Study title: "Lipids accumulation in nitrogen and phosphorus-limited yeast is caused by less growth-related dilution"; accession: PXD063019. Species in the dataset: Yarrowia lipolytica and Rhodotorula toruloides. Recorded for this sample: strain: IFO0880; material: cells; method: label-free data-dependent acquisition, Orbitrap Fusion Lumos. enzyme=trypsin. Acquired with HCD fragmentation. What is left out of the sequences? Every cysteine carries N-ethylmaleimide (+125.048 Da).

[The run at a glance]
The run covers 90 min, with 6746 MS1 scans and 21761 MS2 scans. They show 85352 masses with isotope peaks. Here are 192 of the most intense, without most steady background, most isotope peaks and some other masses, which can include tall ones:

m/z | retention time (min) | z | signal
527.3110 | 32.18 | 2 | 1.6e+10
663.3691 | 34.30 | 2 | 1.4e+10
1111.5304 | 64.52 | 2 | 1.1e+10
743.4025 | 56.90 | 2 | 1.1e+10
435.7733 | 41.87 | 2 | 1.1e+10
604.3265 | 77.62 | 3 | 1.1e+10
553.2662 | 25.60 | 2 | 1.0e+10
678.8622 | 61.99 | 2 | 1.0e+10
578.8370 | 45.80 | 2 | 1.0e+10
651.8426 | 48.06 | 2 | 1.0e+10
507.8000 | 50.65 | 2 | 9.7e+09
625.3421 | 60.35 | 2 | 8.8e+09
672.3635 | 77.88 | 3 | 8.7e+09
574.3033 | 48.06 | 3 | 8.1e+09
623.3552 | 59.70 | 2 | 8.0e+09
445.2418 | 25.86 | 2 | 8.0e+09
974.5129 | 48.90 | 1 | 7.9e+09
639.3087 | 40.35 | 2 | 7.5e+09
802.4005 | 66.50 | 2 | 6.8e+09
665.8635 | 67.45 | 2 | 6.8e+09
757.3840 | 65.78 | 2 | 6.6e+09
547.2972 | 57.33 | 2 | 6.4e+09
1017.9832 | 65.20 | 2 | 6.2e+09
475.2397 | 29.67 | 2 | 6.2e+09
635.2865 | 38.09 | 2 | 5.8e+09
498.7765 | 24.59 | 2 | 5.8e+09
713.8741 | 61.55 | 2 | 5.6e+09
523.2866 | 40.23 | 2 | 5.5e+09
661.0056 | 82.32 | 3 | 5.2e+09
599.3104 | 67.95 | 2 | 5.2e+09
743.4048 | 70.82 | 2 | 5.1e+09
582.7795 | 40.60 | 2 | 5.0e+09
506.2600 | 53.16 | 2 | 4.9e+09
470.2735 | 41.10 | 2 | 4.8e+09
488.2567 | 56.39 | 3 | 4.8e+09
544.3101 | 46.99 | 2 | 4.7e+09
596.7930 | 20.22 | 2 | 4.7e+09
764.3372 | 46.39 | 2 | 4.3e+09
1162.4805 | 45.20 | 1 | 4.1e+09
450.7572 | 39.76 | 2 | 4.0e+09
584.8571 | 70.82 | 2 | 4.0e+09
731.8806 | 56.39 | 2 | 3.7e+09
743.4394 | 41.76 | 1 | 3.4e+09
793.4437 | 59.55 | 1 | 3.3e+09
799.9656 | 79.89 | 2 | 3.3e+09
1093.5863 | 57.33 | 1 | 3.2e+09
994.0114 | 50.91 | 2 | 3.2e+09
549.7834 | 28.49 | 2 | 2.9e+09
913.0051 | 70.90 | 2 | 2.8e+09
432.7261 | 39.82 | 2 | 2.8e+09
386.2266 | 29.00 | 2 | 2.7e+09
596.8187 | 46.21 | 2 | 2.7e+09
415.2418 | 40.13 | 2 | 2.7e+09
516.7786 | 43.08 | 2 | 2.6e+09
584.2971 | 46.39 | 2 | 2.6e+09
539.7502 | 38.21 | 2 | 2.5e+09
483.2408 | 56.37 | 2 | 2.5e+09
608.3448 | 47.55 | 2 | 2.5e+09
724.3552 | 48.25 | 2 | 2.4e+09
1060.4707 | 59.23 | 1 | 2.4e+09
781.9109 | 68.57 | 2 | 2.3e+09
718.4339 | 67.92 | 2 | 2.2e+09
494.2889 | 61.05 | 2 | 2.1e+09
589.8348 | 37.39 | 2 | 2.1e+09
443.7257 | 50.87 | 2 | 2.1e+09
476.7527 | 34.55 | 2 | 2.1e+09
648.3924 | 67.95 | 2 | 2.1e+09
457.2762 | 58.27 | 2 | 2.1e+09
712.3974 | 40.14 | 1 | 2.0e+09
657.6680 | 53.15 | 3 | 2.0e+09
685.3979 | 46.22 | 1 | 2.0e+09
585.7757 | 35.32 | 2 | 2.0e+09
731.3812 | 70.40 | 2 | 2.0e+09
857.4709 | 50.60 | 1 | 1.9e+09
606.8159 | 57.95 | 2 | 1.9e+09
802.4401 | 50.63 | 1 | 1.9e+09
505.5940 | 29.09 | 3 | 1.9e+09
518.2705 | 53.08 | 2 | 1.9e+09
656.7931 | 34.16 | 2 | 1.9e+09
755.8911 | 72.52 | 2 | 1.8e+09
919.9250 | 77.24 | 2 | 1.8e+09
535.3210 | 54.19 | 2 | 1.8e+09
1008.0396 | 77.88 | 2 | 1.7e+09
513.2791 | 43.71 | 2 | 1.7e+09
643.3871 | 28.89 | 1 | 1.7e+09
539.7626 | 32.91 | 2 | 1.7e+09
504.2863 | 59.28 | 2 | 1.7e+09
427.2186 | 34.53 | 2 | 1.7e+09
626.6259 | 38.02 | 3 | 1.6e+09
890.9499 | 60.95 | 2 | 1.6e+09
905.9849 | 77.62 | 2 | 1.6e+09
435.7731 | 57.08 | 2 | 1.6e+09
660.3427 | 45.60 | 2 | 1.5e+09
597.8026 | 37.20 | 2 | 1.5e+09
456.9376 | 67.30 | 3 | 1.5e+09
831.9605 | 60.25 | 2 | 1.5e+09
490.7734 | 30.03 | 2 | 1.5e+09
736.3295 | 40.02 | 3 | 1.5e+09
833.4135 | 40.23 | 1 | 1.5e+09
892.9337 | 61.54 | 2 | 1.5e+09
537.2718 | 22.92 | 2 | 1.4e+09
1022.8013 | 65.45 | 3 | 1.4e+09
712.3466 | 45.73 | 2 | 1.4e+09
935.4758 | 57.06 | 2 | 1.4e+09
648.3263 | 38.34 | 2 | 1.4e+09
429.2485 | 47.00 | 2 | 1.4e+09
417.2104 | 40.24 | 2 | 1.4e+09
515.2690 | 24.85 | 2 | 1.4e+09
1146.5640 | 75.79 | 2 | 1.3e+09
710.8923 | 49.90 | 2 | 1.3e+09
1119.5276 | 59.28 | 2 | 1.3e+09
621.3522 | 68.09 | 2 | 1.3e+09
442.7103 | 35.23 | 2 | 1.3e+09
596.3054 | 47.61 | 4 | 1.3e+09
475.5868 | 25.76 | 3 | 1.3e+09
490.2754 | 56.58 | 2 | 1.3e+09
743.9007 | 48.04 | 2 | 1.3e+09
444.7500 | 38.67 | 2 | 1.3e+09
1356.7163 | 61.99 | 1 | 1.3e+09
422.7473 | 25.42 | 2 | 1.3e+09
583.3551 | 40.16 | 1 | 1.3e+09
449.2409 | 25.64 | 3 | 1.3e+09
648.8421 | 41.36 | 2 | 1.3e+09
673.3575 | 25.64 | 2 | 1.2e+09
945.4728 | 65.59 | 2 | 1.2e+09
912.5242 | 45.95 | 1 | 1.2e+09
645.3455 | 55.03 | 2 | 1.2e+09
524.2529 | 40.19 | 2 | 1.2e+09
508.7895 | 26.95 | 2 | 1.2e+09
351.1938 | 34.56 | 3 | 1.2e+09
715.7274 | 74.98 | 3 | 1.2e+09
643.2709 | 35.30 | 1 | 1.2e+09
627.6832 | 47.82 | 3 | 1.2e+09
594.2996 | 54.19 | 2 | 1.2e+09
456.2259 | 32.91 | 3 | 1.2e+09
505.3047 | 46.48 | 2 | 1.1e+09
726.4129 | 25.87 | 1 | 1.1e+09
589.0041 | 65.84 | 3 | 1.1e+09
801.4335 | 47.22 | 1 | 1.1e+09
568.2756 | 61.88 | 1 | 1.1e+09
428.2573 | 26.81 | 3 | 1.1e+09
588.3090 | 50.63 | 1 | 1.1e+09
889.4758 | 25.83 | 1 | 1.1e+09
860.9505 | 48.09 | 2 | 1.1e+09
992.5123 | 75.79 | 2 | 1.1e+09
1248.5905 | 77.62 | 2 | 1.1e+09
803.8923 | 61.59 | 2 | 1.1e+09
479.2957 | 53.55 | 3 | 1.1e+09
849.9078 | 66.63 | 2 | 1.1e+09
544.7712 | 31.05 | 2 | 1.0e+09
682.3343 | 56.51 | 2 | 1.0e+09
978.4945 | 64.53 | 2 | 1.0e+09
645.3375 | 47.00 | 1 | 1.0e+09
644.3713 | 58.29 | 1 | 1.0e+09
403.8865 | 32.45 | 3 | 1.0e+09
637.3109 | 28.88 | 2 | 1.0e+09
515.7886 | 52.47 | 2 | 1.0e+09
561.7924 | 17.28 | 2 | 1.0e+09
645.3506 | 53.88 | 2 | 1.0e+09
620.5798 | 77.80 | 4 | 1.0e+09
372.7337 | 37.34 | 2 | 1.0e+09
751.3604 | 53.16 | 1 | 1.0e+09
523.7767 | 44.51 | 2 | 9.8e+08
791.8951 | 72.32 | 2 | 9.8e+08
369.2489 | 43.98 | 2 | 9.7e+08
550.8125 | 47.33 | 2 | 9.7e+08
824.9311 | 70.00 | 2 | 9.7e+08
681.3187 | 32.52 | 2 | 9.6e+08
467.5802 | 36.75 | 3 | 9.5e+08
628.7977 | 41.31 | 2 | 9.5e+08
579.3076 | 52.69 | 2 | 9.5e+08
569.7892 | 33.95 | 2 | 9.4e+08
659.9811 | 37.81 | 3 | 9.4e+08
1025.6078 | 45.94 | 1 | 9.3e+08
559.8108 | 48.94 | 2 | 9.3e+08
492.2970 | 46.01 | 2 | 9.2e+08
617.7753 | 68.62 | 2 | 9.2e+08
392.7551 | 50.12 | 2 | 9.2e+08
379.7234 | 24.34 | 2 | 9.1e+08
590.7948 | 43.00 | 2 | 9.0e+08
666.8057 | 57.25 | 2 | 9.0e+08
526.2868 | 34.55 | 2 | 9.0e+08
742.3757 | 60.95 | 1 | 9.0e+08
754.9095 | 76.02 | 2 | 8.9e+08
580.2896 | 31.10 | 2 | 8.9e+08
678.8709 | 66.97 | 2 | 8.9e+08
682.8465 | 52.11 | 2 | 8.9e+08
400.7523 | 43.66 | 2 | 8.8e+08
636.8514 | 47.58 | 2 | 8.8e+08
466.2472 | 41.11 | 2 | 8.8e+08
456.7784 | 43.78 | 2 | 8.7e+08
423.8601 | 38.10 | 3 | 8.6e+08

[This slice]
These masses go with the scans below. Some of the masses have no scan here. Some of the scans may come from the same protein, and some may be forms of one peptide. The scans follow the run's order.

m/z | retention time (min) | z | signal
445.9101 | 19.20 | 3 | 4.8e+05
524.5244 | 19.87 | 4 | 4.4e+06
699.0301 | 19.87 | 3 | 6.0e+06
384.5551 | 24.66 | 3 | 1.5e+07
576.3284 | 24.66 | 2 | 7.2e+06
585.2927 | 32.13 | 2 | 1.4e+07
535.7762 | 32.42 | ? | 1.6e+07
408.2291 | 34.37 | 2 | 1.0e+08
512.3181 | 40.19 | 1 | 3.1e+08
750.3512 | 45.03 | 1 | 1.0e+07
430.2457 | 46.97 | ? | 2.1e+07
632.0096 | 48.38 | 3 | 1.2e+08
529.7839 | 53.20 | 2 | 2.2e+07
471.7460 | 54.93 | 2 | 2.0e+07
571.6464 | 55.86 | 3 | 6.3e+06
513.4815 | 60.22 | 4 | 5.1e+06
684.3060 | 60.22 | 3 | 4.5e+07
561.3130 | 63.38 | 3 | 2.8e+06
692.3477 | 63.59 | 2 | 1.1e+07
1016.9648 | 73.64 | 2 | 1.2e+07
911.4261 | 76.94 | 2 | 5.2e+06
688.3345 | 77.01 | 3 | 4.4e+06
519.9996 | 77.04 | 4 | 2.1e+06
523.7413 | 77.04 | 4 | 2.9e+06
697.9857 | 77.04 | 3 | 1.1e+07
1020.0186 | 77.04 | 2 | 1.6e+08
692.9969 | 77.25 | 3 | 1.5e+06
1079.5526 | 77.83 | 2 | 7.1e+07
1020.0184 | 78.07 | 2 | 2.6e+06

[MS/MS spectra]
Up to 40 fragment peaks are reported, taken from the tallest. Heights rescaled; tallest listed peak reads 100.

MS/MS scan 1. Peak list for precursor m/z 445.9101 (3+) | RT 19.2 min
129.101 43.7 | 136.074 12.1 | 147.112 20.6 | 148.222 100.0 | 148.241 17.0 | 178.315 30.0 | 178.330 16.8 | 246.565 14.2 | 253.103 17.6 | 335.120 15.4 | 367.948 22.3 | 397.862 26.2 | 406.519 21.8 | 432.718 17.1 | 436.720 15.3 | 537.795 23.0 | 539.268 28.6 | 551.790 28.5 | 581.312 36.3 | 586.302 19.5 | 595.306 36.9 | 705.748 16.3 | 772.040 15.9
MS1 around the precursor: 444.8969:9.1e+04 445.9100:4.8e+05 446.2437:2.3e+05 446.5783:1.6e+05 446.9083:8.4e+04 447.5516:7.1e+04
Rank 1: unknown

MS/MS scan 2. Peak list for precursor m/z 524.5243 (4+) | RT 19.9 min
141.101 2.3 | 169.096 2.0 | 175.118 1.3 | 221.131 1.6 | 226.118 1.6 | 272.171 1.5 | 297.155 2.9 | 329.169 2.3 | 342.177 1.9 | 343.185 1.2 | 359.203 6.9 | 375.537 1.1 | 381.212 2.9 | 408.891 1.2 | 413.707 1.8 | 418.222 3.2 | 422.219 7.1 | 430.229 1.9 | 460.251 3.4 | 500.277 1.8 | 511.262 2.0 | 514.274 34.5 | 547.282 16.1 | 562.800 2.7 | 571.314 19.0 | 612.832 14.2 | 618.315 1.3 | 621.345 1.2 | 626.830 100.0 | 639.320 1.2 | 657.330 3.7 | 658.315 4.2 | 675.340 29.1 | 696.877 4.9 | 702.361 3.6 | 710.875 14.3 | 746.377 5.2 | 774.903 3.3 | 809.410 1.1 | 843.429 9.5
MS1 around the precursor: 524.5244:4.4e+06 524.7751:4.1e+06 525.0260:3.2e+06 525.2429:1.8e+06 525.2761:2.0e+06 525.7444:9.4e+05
Rank 1: RQSPYARPAPQPAQSTPSR
Est. probability: 99%
Alternative assignments: -
From: FGENESH: predicted gene_8.469 protein (FGENESH: predicted gene_8.469, A0A0K3CIG6)
Peak annotations:
| m/z | ion |
|---|---|
| 141.101 | int. PA-CO |
| 169.096 | int. PA |
| 175.118 | y1 |
| 226.118 | int. PQ |
| 297.155 | int. APQ |
| 329.169 | y6-H2O^2 |
| 342.177 | y3-NH3 |
| 343.185 | b9^3 |
| 359.203 | y3 |
| 375.537 | b10^3 |
| 413.707 | y8-NH3^2 |
| 418.222 | b11^3 |
| 422.219 | y8^2 |
| 430.229 | b7^2 |
| 460.251 | y4 |
| 514.274 | b9^2 |
| 547.282 | y5 |
| 562.800 | b10^2 |
| 618.315 | b11-NH3^2 |
| 626.830 | b11^2 |
| 657.330 | y6-H2O |
| 658.315 | y6-NH3 |
| 675.340 | y6 |
| 702.361 | b13-NH3^2 |
| 710.875 | b13^2 |
| 746.377 | y7 |
| 774.903 | b14^2 |
| 809.410 | b15-H2O^2 |
| 843.429 | y8 |

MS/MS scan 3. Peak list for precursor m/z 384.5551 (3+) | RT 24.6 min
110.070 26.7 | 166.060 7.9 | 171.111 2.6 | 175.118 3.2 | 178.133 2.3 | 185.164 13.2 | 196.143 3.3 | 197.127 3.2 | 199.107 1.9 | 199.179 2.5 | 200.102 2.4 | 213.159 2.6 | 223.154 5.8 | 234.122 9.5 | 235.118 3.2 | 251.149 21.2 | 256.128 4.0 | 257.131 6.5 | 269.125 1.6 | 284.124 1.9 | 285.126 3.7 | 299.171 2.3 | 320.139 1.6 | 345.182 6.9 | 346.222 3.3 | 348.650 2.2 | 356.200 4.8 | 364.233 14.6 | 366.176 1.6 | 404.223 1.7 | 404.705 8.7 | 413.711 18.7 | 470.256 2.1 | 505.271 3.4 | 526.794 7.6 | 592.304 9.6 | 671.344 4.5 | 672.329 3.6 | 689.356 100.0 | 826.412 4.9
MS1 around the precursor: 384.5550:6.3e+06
Rank 1: VLLHPSTQTR
Est. probability: 99%
Alternative assignments: -
From: BY PROTMAP: gi|342319354|gb|EGU11303.1| Fatty acid synthase [Rhodotorula glutinis ATCC 204091] (FGENESH: predicted gene_1.266, A0A0K3C7H0)
Peak annotations:
| m/z | ion |
|---|---|
| 110.070 | imm(H) |
| 175.118 | y1 |
| 185.164 | a2 |
| 213.159 | b2 |
| 223.154 | int. LH-CO |
| 235.118 | int. HP |
| 251.149 | int. LH |
| 345.182 | y6^2 |
| 364.233 | int. LLH |
| 404.223 | y3 |
| 404.705 | y7-H2O^2 |
| 413.711 | y7^2 |
| 470.256 | y8^2 |
| 505.271 | y4 |
| 526.794 | y9^2 |
| 592.304 | y5 |
| 671.344 | y6-H2O |
| 672.329 | y6-NH3 |
| 689.356 | y6 |
| 826.412 | y7 |

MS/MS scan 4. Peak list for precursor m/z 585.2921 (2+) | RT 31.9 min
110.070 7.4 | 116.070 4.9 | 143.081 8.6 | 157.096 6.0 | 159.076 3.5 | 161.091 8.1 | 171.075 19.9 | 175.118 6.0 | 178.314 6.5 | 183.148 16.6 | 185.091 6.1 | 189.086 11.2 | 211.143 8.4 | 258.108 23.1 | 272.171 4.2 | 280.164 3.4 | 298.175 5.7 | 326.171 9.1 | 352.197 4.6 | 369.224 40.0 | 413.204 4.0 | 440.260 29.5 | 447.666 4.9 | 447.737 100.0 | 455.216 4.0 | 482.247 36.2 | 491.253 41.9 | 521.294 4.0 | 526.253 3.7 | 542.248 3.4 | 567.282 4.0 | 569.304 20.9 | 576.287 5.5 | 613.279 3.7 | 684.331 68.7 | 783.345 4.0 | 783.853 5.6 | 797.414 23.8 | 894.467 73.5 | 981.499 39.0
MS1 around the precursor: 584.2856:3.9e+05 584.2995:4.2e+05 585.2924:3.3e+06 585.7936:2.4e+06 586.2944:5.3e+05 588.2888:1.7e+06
Rank 1: STSPIDEAPPR
Est. probability: 99%
Alternative assignments: -
From: BY PROTMAP: gi|342319412|gb|EGU11361.1| Glycosyltransferase family 69 protein [Rhodotorula glutinis ATCC 204091] (FGENESH: predicted gene_8.444, A0A0K3CIE2)
Peak annotations:
| m/z | ion |
|---|---|
| 157.096 | int. SP-CO |
| 161.091 | a2 |
| 171.075 | b2-H2O |
| 175.118 | y1 |
| 183.148 | int. PI-CO |
| 185.091 | int. SP |
| 189.086 | b2 |
| 211.143 | int. PI |
| 258.108 | b3-H2O |
| 272.171 | y2 |
| 280.164 | int. SPI-H2O |
| 298.175 | int. SPI |
| 326.171 | int. PID |
| 352.197 | y3-NH3 |
| 369.224 | y3 |
| 413.204 | int. SPID |
| 440.260 | y4 |
| 447.737 | y8^2 |
| 455.216 | int. PIDE |
| 482.247 | y9-H2O^2 |
| 491.253 | y9^2 |
| 526.253 | int. PIDEA |
| 569.304 | y5 |
| 576.287 | prec-H2O^2 |
| 684.331 | y6 |
| 783.345 | b8-H2O |
| 797.414 | y7 |
| 894.467 | y8 |
| 981.499 | y9 |

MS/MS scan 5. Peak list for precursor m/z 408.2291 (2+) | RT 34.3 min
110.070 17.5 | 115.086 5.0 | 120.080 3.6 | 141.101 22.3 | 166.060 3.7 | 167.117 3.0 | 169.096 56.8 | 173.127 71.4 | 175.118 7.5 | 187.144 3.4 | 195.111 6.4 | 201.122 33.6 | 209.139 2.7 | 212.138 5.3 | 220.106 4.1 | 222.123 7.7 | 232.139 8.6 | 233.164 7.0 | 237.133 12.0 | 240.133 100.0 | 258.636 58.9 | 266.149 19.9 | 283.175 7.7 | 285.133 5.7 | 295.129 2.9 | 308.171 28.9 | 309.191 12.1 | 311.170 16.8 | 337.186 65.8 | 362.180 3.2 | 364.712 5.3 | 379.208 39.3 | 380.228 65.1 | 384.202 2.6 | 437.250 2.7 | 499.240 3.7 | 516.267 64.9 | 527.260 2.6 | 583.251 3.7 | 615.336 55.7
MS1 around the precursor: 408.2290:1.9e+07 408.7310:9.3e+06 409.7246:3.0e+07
Rank 1: SLVHFGR
Est. probability: 99%
Alternative assignments: -
From: Chitin synthase (FGENESH: predicted gene_6.420, A0A0K3CGD5)
Peak annotations:
| m/z | ion |
|---|---|
| 110.070 | imm(H) |
| 120.080 | imm(F) |
| 173.127 | a2 |
| 175.118 | y1 |
| 201.122 | b2 |
| 209.139 | int. VH-CO |
| 232.139 | y2 |
| 237.133 | int. VH |
| 258.636 | y4^2 |
| 285.133 | int. HF |
| 308.171 | y5^2 |
| 362.180 | y3-NH3 |
| 364.712 | y6^2 |
| 379.208 | y3 |
| 384.202 | int. VHF |
| 437.250 | b4 |
| 499.240 | y4-NH3 |
| 516.267 | y4 |
| 615.336 | y5 |

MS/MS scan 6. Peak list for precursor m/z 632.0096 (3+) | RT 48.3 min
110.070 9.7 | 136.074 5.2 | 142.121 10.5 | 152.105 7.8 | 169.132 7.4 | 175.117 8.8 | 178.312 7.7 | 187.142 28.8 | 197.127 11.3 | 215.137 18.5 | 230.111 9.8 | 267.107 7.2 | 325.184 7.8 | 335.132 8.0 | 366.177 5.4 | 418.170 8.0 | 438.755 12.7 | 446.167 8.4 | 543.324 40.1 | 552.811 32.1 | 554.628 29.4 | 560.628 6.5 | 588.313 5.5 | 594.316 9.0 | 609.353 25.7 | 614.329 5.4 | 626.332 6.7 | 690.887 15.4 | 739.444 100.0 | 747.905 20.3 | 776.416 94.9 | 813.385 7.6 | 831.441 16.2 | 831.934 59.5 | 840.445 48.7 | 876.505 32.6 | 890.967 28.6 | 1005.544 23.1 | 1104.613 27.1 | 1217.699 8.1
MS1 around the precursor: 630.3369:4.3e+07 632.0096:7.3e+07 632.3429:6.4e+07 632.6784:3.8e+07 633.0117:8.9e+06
Rank 1: LTQGNYIVEHPVPTAVR
Est. probability: 99%
Alternative assignments: -
From: Chitin synthase (FGENESH: predicted gene_6.420, A0A0K3CGD5)
Peak annotations:
| m/z | ion |
|---|---|
| 110.070 | imm(H) |
| 136.074 | imm(Y) |
| 175.117 | y1 |
| 187.142 | a2 |
| 197.127 | b2-H2O |
| 215.137 | b2 |
| 230.111 | int. TQ |
| 267.107 | int. EH |
| 325.184 | b3-H2O |
| 335.132 | int. GNY |
| 366.177 | int. VEH |
| 438.755 | y8^2 |
| 543.324 | y5 |
| 552.811 | y10^2 |
| 560.628 | y15^3 |
| 594.316 | y16^3 |
| 609.353 | y11^2 |
| 626.332 | prec-NH3^3 |
| 690.887 | y12^2 |
| 739.444 | y7 |
| 747.905 | y13^2 |
| 776.416 | y14^2 |
| 831.441 | y15-H2O^2 |
| 831.934 | y15-NH3^2 |
| 840.445 | y15^2 |
| 876.505 | y8 |
| 890.967 | y16^2 |
| 1005.544 | y9 |
| 1104.613 | y10 |
| 1217.699 | y11 |

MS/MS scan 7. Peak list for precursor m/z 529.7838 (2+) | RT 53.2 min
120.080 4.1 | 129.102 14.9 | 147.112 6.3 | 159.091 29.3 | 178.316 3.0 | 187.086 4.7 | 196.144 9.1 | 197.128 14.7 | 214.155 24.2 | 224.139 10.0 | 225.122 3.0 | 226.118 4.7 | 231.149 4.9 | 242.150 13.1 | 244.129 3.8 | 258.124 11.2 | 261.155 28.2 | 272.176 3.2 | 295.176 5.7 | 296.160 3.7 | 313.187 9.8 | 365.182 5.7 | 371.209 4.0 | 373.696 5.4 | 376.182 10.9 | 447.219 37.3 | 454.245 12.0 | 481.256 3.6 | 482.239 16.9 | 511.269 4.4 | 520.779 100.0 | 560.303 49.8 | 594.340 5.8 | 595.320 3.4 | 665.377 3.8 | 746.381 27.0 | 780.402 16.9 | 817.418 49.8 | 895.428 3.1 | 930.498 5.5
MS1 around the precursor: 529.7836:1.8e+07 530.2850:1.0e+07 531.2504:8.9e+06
Rank 1: QLAWLADNK
Est. probability: 99%
Alternative assignments: -
From: BY PROTMAP: gi|342319354|gb|EGU11303.1| Fatty acid synthase [Rhodotorula glutinis ATCC 204091] (FGENESH: predicted gene_1.266, A0A0K3C7H0)
Peak annotations:
| m/z | ion |
|---|---|
| 129.102 | y1-H2O |
| 147.112 | y1 |
| 159.091 | imm(W) |
| 214.155 | a2 |
| 224.139 | b2-H2O |
| 225.122 | b2-NH3 |
| 242.150 | b2 |
| 244.129 | y2-NH3 |
| 258.124 | int. AW |
| 261.155 | y2 |
| 295.176 | b3-H2O |
| 296.160 | b3-NH3 |
| 313.187 | b3 |
| 365.182 | y6-NH3^2 |
| 371.209 | int. LAW |
| 373.696 | y6^2 |
| 376.182 | y3 |
| 447.219 | y4 |
| 481.256 | b4-H2O |
| 482.239 | b4-NH3 |
| 520.779 | prec-H2O^2 |
| 560.303 | y5 |
| 594.340 | b5-H2O |
| 595.320 | b5-NH3 |
| 665.377 | b6-H2O |
| 746.381 | y6 |
| 780.402 | b7-H2O |
| 817.418 | y7 |
| 895.428 | b8-NH3 |
| 930.498 | y8 |

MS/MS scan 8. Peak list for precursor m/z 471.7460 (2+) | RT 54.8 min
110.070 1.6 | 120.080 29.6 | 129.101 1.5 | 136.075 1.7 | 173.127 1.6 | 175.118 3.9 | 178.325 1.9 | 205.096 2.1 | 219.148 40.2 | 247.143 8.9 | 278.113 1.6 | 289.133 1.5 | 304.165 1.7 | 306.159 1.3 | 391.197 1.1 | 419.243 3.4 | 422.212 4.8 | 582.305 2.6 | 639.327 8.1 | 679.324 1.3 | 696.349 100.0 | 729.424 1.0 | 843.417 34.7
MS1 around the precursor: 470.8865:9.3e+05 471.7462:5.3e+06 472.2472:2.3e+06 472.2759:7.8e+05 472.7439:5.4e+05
Rank 1: VFGGYLMR
Est. probability: 99%
Alternative assignments: -
From: BY PROTMAP: gi|472585985|gb|EMS23527.1| acyl-CoA thioester hydrolase [Rhodosporidium toruloides NP11] gi|647395616|emb|CDR37178.1| RHTO0S02e11628g1_1 [Rhodosporidium toruloides] (FGENESH: predicted gene_1.82, A0A0K3CAP5)
Peak annotations:
| m/z | ion |
|---|---|
| 120.080 | imm(F) |
| 136.075 | imm(Y) |
| 175.118 | y1 |
| 205.096 | int. FG |
| 219.148 | a2 |
| 247.143 | b2 |
| 278.113 | int. GGY |
| 289.133 | y2-NH3 |
| 304.165 | b3 |
| 306.159 | y2 |
| 391.197 | int. GGYL |
| 419.243 | y3 |
| 422.212 | y7^2 |
| 582.305 | y4 |
| 639.327 | y5 |
| 679.324 | y6-NH3 |
| 696.349 | y6 |
| 843.417 | y7 |

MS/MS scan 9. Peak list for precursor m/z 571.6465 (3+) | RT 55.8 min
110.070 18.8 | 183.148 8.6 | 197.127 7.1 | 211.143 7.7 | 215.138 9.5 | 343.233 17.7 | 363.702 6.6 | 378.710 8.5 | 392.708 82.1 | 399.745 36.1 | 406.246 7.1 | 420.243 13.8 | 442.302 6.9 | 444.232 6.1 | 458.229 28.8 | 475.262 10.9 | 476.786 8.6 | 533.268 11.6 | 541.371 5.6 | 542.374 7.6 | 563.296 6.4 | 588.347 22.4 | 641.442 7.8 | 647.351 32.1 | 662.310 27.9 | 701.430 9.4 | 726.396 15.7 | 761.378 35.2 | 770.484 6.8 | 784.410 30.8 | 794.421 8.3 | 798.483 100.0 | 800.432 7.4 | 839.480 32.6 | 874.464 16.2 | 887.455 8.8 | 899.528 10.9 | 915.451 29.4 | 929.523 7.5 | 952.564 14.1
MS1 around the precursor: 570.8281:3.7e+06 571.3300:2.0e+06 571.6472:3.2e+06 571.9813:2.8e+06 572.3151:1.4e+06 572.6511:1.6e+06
Rank 1: RLFTEHMPLLTAQR
Est. probability: 90%
Alternative assignments: -
From: Restriction of telomere capping protein 4 (AAT19DRAFT_8738, A0A2T0AI73)
Peak annotations:
| m/z | ion |
|---|---|
| 110.070 | imm(H) |
| 183.148 | int. PL-CO |
| 197.127 | int. LT-H2O |
| 211.143 | int. PL |
| 215.138 | int. LT |
| 392.708 | b6^2 |
| 399.745 | y7^2 |
| 458.229 | b7^2 |
| 475.262 | y4 |
| 563.296 | b9^2 |
| 588.347 | y5 |
| 647.351 | b5 |
| 701.430 | y6 |
| 784.410 | b6 |
| 798.483 | y7 |
| 887.455 | a7 |
| 915.451 | b7 |
| 929.523 | y8 |

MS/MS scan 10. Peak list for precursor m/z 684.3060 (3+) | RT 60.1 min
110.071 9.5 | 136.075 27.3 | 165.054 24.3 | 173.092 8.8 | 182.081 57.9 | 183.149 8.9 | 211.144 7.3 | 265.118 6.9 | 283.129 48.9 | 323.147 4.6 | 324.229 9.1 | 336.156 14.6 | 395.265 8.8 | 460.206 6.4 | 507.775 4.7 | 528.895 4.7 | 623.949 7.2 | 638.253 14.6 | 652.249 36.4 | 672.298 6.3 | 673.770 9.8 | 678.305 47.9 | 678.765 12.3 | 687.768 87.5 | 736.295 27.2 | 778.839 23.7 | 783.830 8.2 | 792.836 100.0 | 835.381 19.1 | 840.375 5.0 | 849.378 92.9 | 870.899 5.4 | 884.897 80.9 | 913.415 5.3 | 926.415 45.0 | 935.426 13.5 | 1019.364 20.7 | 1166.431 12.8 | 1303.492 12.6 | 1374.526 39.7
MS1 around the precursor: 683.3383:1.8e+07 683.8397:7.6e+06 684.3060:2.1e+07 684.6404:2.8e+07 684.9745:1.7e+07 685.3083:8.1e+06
Rank 1: AGGHHSCEDFHAPILATY
Est. probability: 99%
Alternative assignments: -
From: BY PROTMAP: gi|342319354|gb|EGU11303.1| Fatty acid synthase [Rhodotorula glutinis ATCC 204091] (FGENESH: predicted gene_1.266, A0A0K3C7H0)
Peak annotations:
| m/z | ion |
|---|---|
| 110.071 | imm(H) |
| 136.075 | imm(Y) |
| 173.092 | int. AT |
| 182.081 | y1 |
| 183.149 | int. PI-CO |
| 211.144 | int. PI |
| 265.118 | y2-H2O |
| 283.129 | y2 |
| 323.147 | b4 |
| 324.229 | int. PIL |
| 336.156 | y3-H2O |
| 395.265 | int. APIL |
| 460.206 | b5 |
| 507.775 | y9-H2O^2 |
| 652.249 | b11^2 |
| 678.305 | prec-H2O^3 |
| 678.765 | b12-H2O^2 |
| 687.768 | b12^2 |
| 736.295 | b13^2 |
| 783.830 | b14-H2O^2 |
| 792.836 | b14^2 |
| 840.375 | b15-H2O^2 |
| 849.378 | b15^2 |
| 884.897 | b16^2 |
| 926.415 | b17-H2O^2 |
| 935.426 | b17^2 |
| 1019.364 | b9 |
| 1166.431 | b10 |
| 1303.492 | b11 |
| 1374.526 | b12 |

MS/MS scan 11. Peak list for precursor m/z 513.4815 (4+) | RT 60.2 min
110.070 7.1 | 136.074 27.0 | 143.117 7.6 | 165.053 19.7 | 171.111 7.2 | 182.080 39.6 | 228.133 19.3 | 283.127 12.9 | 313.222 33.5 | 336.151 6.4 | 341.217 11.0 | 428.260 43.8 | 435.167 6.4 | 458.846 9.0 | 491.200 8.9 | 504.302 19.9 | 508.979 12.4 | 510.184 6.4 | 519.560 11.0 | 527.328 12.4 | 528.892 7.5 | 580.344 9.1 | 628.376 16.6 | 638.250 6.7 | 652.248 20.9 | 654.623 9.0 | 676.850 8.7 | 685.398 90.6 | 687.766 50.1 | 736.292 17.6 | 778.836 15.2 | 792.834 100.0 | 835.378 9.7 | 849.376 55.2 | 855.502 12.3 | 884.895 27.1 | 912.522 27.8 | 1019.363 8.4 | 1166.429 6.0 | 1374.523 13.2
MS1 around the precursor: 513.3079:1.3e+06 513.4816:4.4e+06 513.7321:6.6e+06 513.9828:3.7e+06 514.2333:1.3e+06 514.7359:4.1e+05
Same neutral mass as scan 10, in a different charge state and at about the same time. Recurring here: that scan's b12, b12^2, b13^2, b14^2, b15^2, b16^2, y1 and y2.
Rank 1: AGGHHSCEDFHAPILATY
Est. probability: 99%
Alternative assignments: -
From: BY PROTMAP: gi|342319354|gb|EGU11303.1| Fatty acid synthase [Rhodotorula glutinis ATCC 204091] (FGENESH: predicted gene_1.266, A0A0K3C7H0)
Peak annotations:
| m/z | ion |
|---|---|
| 110.070 | imm(H) |
| 136.074 | imm(Y) |
| 182.080 | y1 |
| 283.127 | y2 |
| 336.151 | y3-H2O |
| 435.167 | b11^3 |
| 458.846 | b12^3 |
| 491.200 | b13^3 |
| 508.979 | prec-H2O^4 |
| 510.184 | b9^2 |
| 528.892 | b14^3 |
| 652.248 | b11^2 |
| 687.766 | b12^2 |
| 736.292 | b13^2 |
| 792.834 | b14^2 |
| 849.376 | b15^2 |
| 884.895 | b16^2 |
| 1019.363 | b9 |
| 1166.429 | b10 |
| 1374.523 | b12 |

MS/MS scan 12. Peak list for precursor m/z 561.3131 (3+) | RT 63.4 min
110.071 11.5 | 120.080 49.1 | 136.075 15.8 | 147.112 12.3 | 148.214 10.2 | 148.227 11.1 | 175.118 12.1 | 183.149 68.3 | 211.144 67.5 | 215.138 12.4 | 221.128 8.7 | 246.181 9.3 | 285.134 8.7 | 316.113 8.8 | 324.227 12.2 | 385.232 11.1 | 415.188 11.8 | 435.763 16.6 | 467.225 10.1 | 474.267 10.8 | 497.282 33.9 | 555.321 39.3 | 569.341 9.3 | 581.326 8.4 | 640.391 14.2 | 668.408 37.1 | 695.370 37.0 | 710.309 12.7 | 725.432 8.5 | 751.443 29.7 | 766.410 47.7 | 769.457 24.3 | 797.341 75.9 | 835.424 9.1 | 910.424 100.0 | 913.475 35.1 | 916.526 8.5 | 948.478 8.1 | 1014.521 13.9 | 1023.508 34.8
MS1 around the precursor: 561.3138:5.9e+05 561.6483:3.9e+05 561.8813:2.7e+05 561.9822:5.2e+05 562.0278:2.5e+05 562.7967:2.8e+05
Rank 1: IRDVALTFANTGYLK
Est. probability: 99%
Alternative assignments: -
From: BY PROTMAP: gi|342319412|gb|EGU11361.1| Glycosyltransferase family 69 protein [Rhodotorula glutinis ATCC 204091] (FGENESH: predicted gene_8.444, A0A0K3CIE2)
Peak annotations:
| m/z | ion |
|---|---|
| 120.080 | imm(F) |
| 136.075 | imm(Y) |
| 147.112 | y1 |
| 385.232 | b7^2 |
| 555.321 | b5 |
| 581.326 | y5 |
| 668.408 | b6 |
| 695.370 | y6 |
| 751.443 | b7-H2O |
| 766.410 | y7 |
| 769.457 | b7 |
| 913.475 | y8 |
| 916.526 | b8 |
| 1014.521 | y9 |

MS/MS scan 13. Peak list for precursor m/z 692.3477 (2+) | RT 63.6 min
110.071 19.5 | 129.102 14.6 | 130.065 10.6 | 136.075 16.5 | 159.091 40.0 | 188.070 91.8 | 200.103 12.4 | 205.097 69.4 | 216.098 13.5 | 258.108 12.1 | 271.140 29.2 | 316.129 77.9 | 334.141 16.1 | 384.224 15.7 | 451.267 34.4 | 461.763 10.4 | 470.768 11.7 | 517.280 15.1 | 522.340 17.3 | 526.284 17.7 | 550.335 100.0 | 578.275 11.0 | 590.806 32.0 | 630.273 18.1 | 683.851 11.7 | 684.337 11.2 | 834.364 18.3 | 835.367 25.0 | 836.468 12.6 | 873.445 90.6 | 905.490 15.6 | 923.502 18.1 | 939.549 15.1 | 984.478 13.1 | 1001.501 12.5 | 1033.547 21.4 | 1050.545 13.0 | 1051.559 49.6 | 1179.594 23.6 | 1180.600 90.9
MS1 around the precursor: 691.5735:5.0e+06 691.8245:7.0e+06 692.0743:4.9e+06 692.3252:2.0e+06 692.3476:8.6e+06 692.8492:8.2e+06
Rank 1: ISLHVPSTSQEW
Est. probability: 90%
Alternative assignments: -
From: BY PROTMAP: gi|342319354|gb|EGU11303.1| Fatty acid synthase [Rhodotorula glutinis ATCC 204091] (FGENESH: predicted gene_1.266, A0A0K3C7H0)
Peak annotations:
| m/z | ion |
|---|---|
| 110.071 | imm(H) |
| 159.091 | imm(W) |
| 205.097 | y1 |
| 316.129 | y2-H2O |
| 334.141 | y2 |
| 451.267 | b4 |
| 522.340 | a5 |
| 550.335 | b5 |
| 630.273 | int. PSTSQE |
| 834.364 | y7 |
| 1179.594 | b11 |

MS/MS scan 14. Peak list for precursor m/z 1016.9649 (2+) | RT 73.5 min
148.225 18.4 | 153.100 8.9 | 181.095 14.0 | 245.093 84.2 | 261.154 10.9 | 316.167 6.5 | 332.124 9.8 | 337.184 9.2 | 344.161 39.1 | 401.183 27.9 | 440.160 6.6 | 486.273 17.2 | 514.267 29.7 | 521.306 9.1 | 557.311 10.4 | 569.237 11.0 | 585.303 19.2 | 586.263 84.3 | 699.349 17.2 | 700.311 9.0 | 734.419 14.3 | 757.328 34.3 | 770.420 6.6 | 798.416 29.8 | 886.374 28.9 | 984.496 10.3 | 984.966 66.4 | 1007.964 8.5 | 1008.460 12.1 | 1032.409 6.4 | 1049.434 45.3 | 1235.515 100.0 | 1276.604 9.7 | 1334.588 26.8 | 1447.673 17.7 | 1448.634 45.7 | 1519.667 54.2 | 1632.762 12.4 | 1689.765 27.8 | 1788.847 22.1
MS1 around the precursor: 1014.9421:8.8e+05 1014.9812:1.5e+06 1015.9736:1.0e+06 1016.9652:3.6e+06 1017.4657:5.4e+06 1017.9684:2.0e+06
Rank 1: no reliable match

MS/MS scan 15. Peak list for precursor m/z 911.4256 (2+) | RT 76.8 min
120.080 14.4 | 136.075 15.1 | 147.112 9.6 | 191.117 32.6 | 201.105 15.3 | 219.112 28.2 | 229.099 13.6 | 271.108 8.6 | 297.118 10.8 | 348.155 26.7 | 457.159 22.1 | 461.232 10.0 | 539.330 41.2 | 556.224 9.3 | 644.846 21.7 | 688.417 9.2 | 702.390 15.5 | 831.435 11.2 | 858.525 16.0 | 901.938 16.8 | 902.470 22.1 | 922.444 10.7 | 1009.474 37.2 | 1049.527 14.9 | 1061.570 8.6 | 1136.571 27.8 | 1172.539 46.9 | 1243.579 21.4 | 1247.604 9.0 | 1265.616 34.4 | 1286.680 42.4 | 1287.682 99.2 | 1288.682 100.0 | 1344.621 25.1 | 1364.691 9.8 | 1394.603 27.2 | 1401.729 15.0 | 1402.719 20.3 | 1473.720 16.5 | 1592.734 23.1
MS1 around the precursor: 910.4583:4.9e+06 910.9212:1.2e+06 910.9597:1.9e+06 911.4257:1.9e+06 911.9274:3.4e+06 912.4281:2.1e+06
Rank 1: PMCVESFAEYPPLGR with an M+1 precursor
Est. probability: 90%
Alternative assignments: -
From: Elongation factor 1-alpha (AAT19DRAFT_12693, A0A2T0AH02)
Peak annotations:
| m/z | ion |
|---|---|
| 120.080 | imm(F) |
| 136.075 | imm(Y) |
| 201.105 | a2 |
| 229.099 | b2 |
| 348.155 | int. FAE |
| 457.159 | b3 |
| 539.330 | y5 |
| 556.224 | b4 |
| 702.390 | y6 |
| 831.435 | y7 |
| 902.470 | y8 |
| 1049.527 | y9 |
| 1136.571 | y10 |
| 1247.604 | y11-H2O |
| 1265.616 | y11 |
| 1364.691 | y12 |
| 1592.734 | y13 |

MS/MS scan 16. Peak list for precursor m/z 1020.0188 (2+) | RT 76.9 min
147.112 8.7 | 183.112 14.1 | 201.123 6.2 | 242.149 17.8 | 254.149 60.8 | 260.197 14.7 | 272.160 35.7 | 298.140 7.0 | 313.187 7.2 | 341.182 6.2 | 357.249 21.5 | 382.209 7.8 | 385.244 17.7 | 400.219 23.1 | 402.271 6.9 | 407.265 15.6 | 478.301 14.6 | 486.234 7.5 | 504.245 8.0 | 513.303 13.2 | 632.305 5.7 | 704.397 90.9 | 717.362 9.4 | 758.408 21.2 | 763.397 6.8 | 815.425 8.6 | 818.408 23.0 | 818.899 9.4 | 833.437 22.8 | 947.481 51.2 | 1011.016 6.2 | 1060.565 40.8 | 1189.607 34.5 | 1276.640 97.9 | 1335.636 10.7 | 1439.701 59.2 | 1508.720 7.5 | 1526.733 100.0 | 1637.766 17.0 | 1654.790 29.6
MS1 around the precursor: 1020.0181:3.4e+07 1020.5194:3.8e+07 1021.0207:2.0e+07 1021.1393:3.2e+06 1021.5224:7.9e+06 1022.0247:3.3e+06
Rank 1: ISALQSYSELNEPEAFLK
Est. probability: 99%
Alternative assignments: -
From: BY PROTMAP: gi|342319354|gb|EGU11303.1| Fatty acid synthase [Rhodotorula glutinis ATCC 204091] (FGENESH: predicted gene_1.266, A0A0K3C7H0)
Peak annotations:
| m/z | ion |
|---|---|
| 147.112 | y1 |
| 183.112 | b2-H2O |
| 201.123 | b2 |
| 242.149 | int. LQ |
| 254.149 | b3-H2O |
| 260.197 | y2 |
| 272.160 | b3 |
| 298.140 | int. PEA |
| 313.187 | int. ALQ |
| 357.249 | a4 |
| 385.244 | b4 |
| 400.219 | int. SALQ |
| 407.265 | y3 |
| 478.301 | y4 |
| 513.303 | b5 |
| 704.397 | y6 |
| 763.397 | b7 |
| 815.425 | y7-H2O |
| 818.899 | y14-H2O^2 |
| 833.437 | y7 |
| 947.481 | y8 |
| 1011.016 | prec-H2O^2 |
| 1060.565 | y9 |
| 1189.607 | y10 |
| 1276.640 | y11 |
| 1335.636 | b12 |
| 1439.701 | y12 |
| 1508.720 | y13-H2O |
| 1526.733 | y13 |
| 1637.766 | y14-NH3 |
| 1654.790 | y14 |

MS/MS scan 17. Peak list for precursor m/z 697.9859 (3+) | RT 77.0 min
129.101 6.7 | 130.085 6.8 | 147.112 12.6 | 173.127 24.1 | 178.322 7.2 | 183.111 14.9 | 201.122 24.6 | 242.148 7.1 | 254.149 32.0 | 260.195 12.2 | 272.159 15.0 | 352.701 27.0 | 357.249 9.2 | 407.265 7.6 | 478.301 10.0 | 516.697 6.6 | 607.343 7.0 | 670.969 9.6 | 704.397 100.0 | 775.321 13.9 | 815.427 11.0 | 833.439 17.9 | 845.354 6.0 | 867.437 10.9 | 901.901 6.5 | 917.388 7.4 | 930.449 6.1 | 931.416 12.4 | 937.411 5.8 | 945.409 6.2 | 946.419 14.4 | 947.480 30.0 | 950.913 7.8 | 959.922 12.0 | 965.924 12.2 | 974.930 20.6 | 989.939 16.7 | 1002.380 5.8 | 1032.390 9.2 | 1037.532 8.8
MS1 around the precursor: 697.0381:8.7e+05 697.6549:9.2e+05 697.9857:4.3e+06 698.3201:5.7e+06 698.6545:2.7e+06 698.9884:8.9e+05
Against scan 16, the neutral mass is about 52.91 Da heavier. The peaks in common include scan 16's b3, y1, y2, y3, y4, y6, y7 and y8.
Rank 1: ISALQSYSELNEPEAFLK and an iron(III) ion in place of three protons (+52.911 Da), position not fixed by the fragments
Est. probability: 90%
Alternative assignments: -
From: BY PROTMAP: gi|342319354|gb|EGU11303.1| Fatty acid synthase [Rhodotorula glutinis ATCC 204091] (FGENESH: predicted gene_1.266, A0A0K3C7H0)
Peak annotations:
| m/z | ion |
|---|---|
| 129.101 | y1-H2O |
| 130.085 | y1-NH3 |
| 147.112 | y1 |
| 173.127 | a2 |
| 183.111 | b2-H2O |
| 201.122 | b2 |
| 242.148 | int. LQ |
| 254.149 | b3-H2O |
| 260.195 | y2 |
| 272.159 | b3 |
| 352.701 | y6^2 |
| 407.265 | y3 |
| 478.301 | y4 |
| 607.343 | y5 |
| 704.397 | y6 |
| 815.427 | y7-H2O |
| 833.439 | y7 |
| 845.354 | y14-H2O^2 |
| 901.901 | y15-H2O^2 |
| 930.449 | y8-NH3 |
| 937.411 | y16-H2O^2 |
| 946.419 | y16^2 |
| 947.480 | y8 |
| 989.939 | y17^2 |
| 1032.390 | b9 |

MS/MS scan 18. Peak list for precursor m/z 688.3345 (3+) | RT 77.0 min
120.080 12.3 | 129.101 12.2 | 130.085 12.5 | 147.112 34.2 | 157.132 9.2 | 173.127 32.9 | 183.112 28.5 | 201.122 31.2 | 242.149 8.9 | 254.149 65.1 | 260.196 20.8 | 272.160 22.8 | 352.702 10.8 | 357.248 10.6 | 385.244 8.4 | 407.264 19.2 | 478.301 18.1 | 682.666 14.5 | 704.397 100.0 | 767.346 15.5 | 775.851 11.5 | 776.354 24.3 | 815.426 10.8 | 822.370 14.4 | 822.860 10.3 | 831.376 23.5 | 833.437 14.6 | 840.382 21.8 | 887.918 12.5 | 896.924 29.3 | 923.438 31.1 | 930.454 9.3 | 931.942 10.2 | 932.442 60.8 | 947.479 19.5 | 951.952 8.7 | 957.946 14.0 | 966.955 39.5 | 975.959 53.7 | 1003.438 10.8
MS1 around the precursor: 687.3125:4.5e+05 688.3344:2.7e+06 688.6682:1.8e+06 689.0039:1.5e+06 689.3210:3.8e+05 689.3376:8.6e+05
Against scan 16, this peptide measures about 23.96 Da heavier. The peaks in common include that scan's b4, y1, y2, y3, y4, y6, y7 and y8.
Rank 1: ISALQSYSELNEPEAFLK with an aluminium ion in place of three protons (+23.958 Da); the site is not settled
Est. probability: 90%
Alternative assignments: -
From: BY PROTMAP: gi|342319354|gb|EGU11303.1| Fatty acid synthase [Rhodotorula glutinis ATCC 204091] (FGENESH: predicted gene_1.266, A0A0K3C7H0)
Peak annotations:
| m/z | ion |
|---|---|
| 120.080 | imm(F) |
| 129.101 | y1-H2O |
| 130.085 | y1-NH3 |
| 147.112 | y1 |
| 173.127 | a2 |
| 183.112 | b2-H2O |
| 201.122 | b2 |
| 242.149 | int. LQ |
| 254.149 | b3-H2O |
| 260.196 | y2 |
| 272.160 | b3 |
| 352.702 | y6^2 |
| 357.248 | a4 |
| 385.244 | b4 |
| 407.264 | y3 |
| 478.301 | y4 |
| 682.666 | prec-NH3^3 |
| 704.397 | y6 |
| 767.346 | y13-NH3^2 |
| 775.851 | y13^2 |
| 815.426 | y7-H2O |
| 833.437 | y7 |
| 887.918 | y15-NH3^2 |
| 930.454 | y8-NH3 |
| 931.942 | y16^2 |
| 947.479 | y8 |
| 1003.438 | b9 |

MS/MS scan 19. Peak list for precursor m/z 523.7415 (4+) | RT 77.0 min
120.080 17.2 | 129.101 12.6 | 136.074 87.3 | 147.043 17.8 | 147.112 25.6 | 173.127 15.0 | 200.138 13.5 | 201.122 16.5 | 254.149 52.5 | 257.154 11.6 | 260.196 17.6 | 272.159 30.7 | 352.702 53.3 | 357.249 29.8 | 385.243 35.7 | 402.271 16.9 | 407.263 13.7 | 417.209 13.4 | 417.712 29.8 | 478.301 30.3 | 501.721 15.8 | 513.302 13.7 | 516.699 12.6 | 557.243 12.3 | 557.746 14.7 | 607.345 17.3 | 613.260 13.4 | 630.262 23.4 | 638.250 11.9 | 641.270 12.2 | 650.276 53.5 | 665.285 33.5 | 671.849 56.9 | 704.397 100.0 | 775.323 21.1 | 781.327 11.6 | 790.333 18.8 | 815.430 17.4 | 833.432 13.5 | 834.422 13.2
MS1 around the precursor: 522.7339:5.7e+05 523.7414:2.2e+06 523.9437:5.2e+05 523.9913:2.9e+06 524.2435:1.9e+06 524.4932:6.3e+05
The same neutral mass as scan 17, in a different charge state and at about the same time. The peaks in common include that scan's y1, y2, y3, y4, y5, y6, y6^2 and y7.
Rank 1: ISALQSYSELNEPEAFLK, carrying an iron(III) ion in place of three protons (+52.911 Da) at an undetermined site
Est. probability: 90%
Alternative assignments: -
From: BY PROTMAP: gi|342319354|gb|EGU11303.1| Fatty acid synthase [Rhodotorula glutinis ATCC 204091] (FGENESH: predicted gene_1.266, A0A0K3C7H0)
Peak annotations:
| m/z | ion |
|---|---|
| 120.080 | imm(F) |
| 129.101 | y1-H2O |
| 136.074 | imm(Y) |
| 147.112 | y1 |
| 173.127 | a2 |
| 201.122 | b2 |
| 254.149 | b3-H2O |
| 260.196 | y2 |
| 272.159 | b3 |
| 352.702 | y6^2 |
| 357.249 | a4 |
| 385.243 | b4 |
| 407.263 | y3 |
| 478.301 | y4 |
| 513.302 | b5 |
| 607.345 | y5 |
| 665.285 | y11^2 |
| 704.397 | y6 |
| 781.327 | y13-H2O^2 |
| 790.333 | y13^2 |
| 815.430 | y7-H2O |
| 833.432 | y7 |

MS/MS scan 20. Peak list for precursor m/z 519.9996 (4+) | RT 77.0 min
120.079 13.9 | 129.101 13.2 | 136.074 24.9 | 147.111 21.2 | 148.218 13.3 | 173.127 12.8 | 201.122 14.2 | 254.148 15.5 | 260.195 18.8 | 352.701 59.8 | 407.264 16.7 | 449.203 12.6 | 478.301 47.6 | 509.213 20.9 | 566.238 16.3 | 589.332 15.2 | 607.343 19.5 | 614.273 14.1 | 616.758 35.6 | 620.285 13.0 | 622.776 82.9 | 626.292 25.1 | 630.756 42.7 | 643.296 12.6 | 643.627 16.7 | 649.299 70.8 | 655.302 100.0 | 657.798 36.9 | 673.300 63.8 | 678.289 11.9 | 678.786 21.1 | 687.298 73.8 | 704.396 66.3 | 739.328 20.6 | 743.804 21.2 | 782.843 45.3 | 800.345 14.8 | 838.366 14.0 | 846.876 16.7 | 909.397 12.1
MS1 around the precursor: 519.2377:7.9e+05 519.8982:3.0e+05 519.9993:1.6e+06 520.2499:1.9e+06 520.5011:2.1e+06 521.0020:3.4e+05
Against scan 16, this peptide measures about 37.95 Da heavier. Shared peaks include scan 16's b2, y1, y2, y3, y4 and y6.
Rank 1: ISALQSYSELNEPEAFLK and a calcium ion in place of two protons (+37.947 Da), position not fixed by the fragments
Est. probability: 90%
Alternative assignments: -
From: BY PROTMAP: gi|342319354|gb|EGU11303.1| Fatty acid synthase [Rhodotorula glutinis ATCC 204091] (FGENESH: predicted gene_1.266, A0A0K3C7H0)
Peak annotations:
| m/z | ion |
|---|---|
| 120.079 | imm(F) |
| 129.101 | y1-H2O |
| 136.074 | imm(Y) |
| 147.111 | y1 |
| 173.127 | a2 |
| 201.122 | b2 |
| 254.148 | b3-H2O |
| 260.195 | y2 |
| 352.701 | y6^2 |
| 407.264 | y3 |
| 478.301 | y4 |
| 589.332 | y5-H2O |
| 607.343 | y5 |
| 657.798 | y11^2 |
| 704.396 | y6 |
| 739.328 | y12^2 |
| 782.843 | y13^2 |
| 838.366 | y14-NH3^2 |
| 846.876 | y14^2 |

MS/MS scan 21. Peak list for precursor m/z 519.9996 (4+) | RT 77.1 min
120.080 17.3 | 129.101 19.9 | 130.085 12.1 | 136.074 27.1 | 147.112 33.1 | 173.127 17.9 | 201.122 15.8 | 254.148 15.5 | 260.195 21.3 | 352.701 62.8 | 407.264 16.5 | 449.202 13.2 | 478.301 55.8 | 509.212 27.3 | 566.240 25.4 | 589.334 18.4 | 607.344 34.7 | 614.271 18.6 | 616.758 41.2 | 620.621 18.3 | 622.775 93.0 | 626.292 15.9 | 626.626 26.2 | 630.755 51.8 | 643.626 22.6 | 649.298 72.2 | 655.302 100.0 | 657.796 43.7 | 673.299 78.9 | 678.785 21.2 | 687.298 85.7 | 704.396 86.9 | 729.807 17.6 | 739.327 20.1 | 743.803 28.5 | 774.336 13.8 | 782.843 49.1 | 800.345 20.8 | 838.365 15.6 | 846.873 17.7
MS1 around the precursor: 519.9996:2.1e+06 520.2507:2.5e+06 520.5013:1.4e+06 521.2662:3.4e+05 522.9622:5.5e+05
Same precursor as scan 20 and at about the same time. Shared peaks include that scan's y4, y5, y6, y6^2, y11^2, y12^2, y13^2 and y14^2.
Rank 1: ISALQSYSELNEPEAFLK with a calcium ion in place of two protons (+37.947 Da); the site is not settled
Est. probability: 90%
Alternative assignments: -
From: BY PROTMAP: gi|342319354|gb|EGU11303.1| Fatty acid synthase [Rhodotorula glutinis ATCC 204091] (FGENESH: predicted gene_1.266, A0A0K3C7H0)
Peak annotations:
| m/z | ion |
|---|---|
| 120.080 | imm(F) |
| 129.101 | y1-H2O |
| 130.085 | y1-NH3 |
| 136.074 | imm(Y) |
| 147.112 | y1 |
| 173.127 | a2 |
| 201.122 | b2 |
| 254.148 | b3-H2O |
| 260.195 | y2 |
| 352.701 | y6^2 |
| 407.264 | y3 |
| 478.301 | y4 |
| 589.334 | y5-H2O |
| 607.344 | y5 |
| 657.796 | y11^2 |
| 704.396 | y6 |
| 739.327 | y12^2 |
| 774.336 | y13-NH3^2 |
| 782.843 | y13^2 |
| 838.365 | y14-NH3^2 |
| 846.873 | y14^2 |

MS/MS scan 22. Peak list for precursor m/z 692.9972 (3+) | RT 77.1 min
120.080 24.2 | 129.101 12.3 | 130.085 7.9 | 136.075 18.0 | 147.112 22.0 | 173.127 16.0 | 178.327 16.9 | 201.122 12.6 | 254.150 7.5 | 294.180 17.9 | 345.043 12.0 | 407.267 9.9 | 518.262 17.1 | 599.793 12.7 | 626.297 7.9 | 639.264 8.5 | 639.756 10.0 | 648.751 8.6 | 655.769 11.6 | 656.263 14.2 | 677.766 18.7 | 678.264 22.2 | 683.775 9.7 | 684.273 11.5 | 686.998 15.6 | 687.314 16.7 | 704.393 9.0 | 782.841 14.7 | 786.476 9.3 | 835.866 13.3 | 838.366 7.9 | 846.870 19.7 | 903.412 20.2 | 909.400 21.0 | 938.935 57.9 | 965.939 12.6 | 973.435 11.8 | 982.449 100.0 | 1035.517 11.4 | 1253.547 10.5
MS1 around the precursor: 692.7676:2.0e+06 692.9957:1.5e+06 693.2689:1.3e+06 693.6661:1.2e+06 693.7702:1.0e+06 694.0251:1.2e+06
Rank 1: ISALQSYSELNEPEAFLK + a calcium ion in place of two protons (+37.947 Da) (site open)
Est. probability: 40%
Alternative assignments: -
From: BY PROTMAP: gi|342319354|gb|EGU11303.1| Fatty acid synthase [Rhodotorula glutinis ATCC 204091] (FGENESH: predicted gene_1.266, A0A0K3C7H0), if the peptide is right
Peak annotations:
| m/z | ion |
|---|---|
| 120.080 | imm(F) |
| 129.101 | y1-H2O |
| 130.085 | y1-NH3 |
| 136.075 | imm(Y) |
| 147.112 | y1 |
| 173.127 | a2 |
| 201.122 | b2 |
| 254.150 | b3-H2O |
| 407.267 | y3 |
| 686.998 | prec-H2O^3 |
| 687.314 | prec-NH3^3 |
| 704.393 | y6 |
| 782.841 | y13^2 |
| 838.366 | y14-NH3^2 |
| 846.870 | y14^2 |
| 903.412 | y15^2 |
| 938.935 | y16^2 |
| 973.435 | y17-H2O^2 |
| 982.449 | y17^2 |

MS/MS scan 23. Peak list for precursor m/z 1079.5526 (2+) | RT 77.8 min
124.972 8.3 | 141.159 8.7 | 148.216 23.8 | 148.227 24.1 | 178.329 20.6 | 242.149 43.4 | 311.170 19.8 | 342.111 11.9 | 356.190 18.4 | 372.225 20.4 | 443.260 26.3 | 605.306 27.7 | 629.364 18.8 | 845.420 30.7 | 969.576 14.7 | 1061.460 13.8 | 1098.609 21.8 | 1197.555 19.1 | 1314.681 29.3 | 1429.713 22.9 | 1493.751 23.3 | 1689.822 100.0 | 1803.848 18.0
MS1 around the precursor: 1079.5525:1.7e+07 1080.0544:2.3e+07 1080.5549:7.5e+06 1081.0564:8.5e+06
Rank 1: GAILNPYDSEENLLSVAGPAK
Est. probability: 99%
Alternative assignments: -
From: FGENESH: predicted gene_8.469 protein (FGENESH: predicted gene_8.469, A0A0K3CIG6)
Peak annotations:
| m/z | ion |
|---|---|
| 242.149 | b3 |
| 372.225 | y4 |
| 443.260 | y5 |
| 629.364 | y7 |
| 845.420 | y16^2 |
| 969.576 | y10 |
| 1098.609 | y11 |
| 1314.681 | y13 |
| 1429.713 | y14 |
| 1689.822 | y16 |
| 1803.848 | y17 |

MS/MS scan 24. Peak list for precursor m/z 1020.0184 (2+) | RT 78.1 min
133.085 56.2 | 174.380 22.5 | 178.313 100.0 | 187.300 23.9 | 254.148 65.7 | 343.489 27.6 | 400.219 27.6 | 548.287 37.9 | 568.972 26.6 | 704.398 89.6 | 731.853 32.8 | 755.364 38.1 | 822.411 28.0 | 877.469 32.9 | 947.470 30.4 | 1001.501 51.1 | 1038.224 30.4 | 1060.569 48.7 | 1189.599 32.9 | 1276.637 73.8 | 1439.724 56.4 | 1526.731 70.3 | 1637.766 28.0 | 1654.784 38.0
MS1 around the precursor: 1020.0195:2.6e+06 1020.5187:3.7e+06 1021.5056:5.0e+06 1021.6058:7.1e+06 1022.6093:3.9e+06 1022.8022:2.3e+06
Same precursor as scan 16. Shared peaks include that scan's y6, y8, y9, y10, y11, y12, y13 and y14.
Rank 1: ISALQSYSELNEPEAFLK
Est. probability: 90%
Alternative assignments: -
From: BY PROTMAP: gi|342319354|gb|EGU11303.1| Fatty acid synthase [Rhodotorula glutinis ATCC 204091] (FGENESH: predicted gene_1.266, A0A0K3C7H0)
Peak annotations:
| m/z | ion |
|---|---|
| 254.148 | b3-H2O |
| 400.219 | int. SALQ |
| 704.398 | y6 |
| 755.364 | y13-NH3^2 |
| 947.470 | y8 |
| 1060.569 | y9 |
| 1189.599 | y10 |
| 1276.637 | y11 |
| 1439.724 | y12 |
| 1526.731 | y13 |
| 1637.766 | y14-NH3 |
| 1654.784 | y14 |

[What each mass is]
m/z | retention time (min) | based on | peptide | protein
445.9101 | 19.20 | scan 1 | no label | -
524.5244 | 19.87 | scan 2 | RQSPYARPAPQPAQSTPSR | FGENESH: predicted gene_8.469 protein (A0A0K3CIG6)
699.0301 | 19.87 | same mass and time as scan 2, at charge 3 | RQSPYARPAPQPAQSTPSR | FGENESH: predicted gene_8.469 protein (A0A0K3CIG6)
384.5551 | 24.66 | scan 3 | VLLHPSTQTR | BY PROTMAP: gi|342319354|gb|EGU11303.1| Fatty acid synthase [Rhodotorula glutinis ATCC 204091] (A0A0K3C7H0)
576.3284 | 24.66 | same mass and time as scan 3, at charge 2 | VLLHPSTQTR | BY PROTMAP: gi|342319354|gb|EGU11303.1| Fatty acid synthase [Rhodotorula glutinis ATCC 204091] (A0A0K3C7H0)
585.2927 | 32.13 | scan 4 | STSPIDEAPPR | BY PROTMAP: gi|342319412|gb|EGU11361.1| Glycosyltransferase family 69 protein [Rhodotorula glutinis ATCC 204091] (A0A0K3CIE2)
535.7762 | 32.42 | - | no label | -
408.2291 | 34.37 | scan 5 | SLVHFGR | Chitin synthase (A0A0K3CGD5)
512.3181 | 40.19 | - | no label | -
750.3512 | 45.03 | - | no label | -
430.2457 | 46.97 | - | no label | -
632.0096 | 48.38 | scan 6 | LTQGNYIVEHPVPTAVR | Chitin synthase (A0A0K3CGD5)
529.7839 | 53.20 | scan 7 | QLAWLADNK | BY PROTMAP: gi|342319354|gb|EGU11303.1| Fatty acid synthase [Rhodotorula glutinis ATCC 204091] (A0A0K3C7H0)
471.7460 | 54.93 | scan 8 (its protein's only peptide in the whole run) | VFGGYLMR | BY PROTMAP: gi|472585985|gb|EMS23527.1| acyl-CoA thioester hydrolase [Rhodosporidium toruloides NP11] gi|647395616|emb|CDR37178.1| RHTO0S02e11628g1_1 [Rhodosporidium toruloides] (A0A0K3CAP5) (rests on one peptide)
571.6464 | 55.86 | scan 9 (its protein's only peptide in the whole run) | RLFTEHMPLLTAQR | Restriction of telomere capping protein 4 (A0A2T0AI73) (rests on one peptide)
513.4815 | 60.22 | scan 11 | AGGHHSCEDFHAPILATY | BY PROTMAP: gi|342319354|gb|EGU11303.1| Fatty acid synthase [Rhodotorula glutinis ATCC 204091] (A0A0K3C7H0)
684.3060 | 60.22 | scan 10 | AGGHHSCEDFHAPILATY | BY PROTMAP: gi|342319354|gb|EGU11303.1| Fatty acid synthase [Rhodotorula glutinis ATCC 204091] (A0A0K3C7H0)
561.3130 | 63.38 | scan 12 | IRDVALTFANTGYLK | BY PROTMAP: gi|342319412|gb|EGU11361.1| Glycosyltransferase family 69 protein [Rhodotorula glutinis ATCC 204091] (A0A0K3CIE2)
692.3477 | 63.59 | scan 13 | ISLHVPSTSQEW | BY PROTMAP: gi|342319354|gb|EGU11303.1| Fatty acid synthase [Rhodotorula glutinis ATCC 204091] (A0A0K3C7H0)
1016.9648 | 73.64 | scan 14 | no label | -
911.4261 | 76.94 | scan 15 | PMCVESFAEYPPLGR with an M+1 precursor | Elongation factor 1-alpha (A0A2T0AH02)
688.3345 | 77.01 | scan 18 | ISALQSYSELNEPEAFLK with an aluminium ion in place of three protons (+23.958 Da); the site is not settled | BY PROTMAP: gi|342319354|gb|EGU11303.1| Fatty acid synthase [Rhodotorula glutinis ATCC 204091] (A0A0K3C7H0)
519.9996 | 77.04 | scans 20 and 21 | ISALQSYSELNEPEAFLK with a calcium ion in place of two protons (+37.947 Da); the site is not settled | BY PROTMAP: gi|342319354|gb|EGU11303.1| Fatty acid synthase [Rhodotorula glutinis ATCC 204091] (A0A0K3C7H0)
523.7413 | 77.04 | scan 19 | ISALQSYSELNEPEAFLK and an iron(III) ion in place of three protons (+52.911 Da), position not fixed by the fragments | BY PROTMAP: gi|342319354|gb|EGU11303.1| Fatty acid synthase [Rhodotorula glutinis ATCC 204091] (A0A0K3C7H0)
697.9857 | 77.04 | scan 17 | ISALQSYSELNEPEAFLK with an iron(III) ion in place of three protons (+52.911 Da); the site is not settled | BY PROTMAP: gi|342319354|gb|EGU11303.1| Fatty acid synthase [Rhodotorula glutinis ATCC 204091] (A0A0K3C7H0)
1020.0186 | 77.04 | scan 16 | ISALQSYSELNEPEAFLK | BY PROTMAP: gi|342319354|gb|EGU11303.1| Fatty acid synthase [Rhodotorula glutinis ATCC 204091] (A0A0K3C7H0)
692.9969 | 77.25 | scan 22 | ISALQSYSELNEPEAFLK with a calcium ion in place of two protons (+37.947 Da); the site is not settled (only a guess) | BY PROTMAP: gi|342319354|gb|EGU11303.1| Fatty acid synthase [Rhodotorula glutinis ATCC 204091] (A0A0K3C7H0), if the peptide is right
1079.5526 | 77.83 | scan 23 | GAILNPYDSEENLLSVAGPAK | FGENESH: predicted gene_8.469 protein (A0A0K3CIG6)
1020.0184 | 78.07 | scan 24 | ISALQSYSELNEPEAFLK | BY PROTMAP: gi|342319354|gb|EGU11303.1| Fatty acid synthase [Rhodotorula glutinis ATCC 204091] (A0A0K3C7H0)

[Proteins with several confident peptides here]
- Scans 2 and 23: 2 peptides of FGENESH: predicted gene_8.469 protein (FGENESH: predicted gene_8.469, A0A0K3CIG6). These scans cover residues 17-35 and 432-452 of its 745 residues.
- Scans 3, 7, 10, 11, 13, 16, 17, 18, 19, 20, 21 and 24: 5 peptides of BY PROTMAP: gi|342319354|gb|EGU11303.1| Fatty acid synthase [Rhodotorula glutinis ATCC 204091] (FGENESH: predicted gene_1.266, A0A0K3C7H0). These scans cover residues 61-82, 821-838, 965-973 and 1054-1071 of its 1302 residues. Scan 22 may belong here too.
- Scans 4 and 12: 2 peptides of BY PROTMAP: gi|342319412|gb|EGU11361.1| Glycosyltransferase family 69 protein [Rhodotorula glutinis ATCC 204091] (FGENESH: predicted gene_8.444, A0A0K3CIE2). These scans cover residues 463-477 and 862-872 of its 1387 residues.
- Scans 5 and 6: 2 peptides of Chitin synthase (FGENESH: predicted gene_6.420, A0A0K3CGD5). These scans cover residues 181-197 and 591-597 of its 979 residues.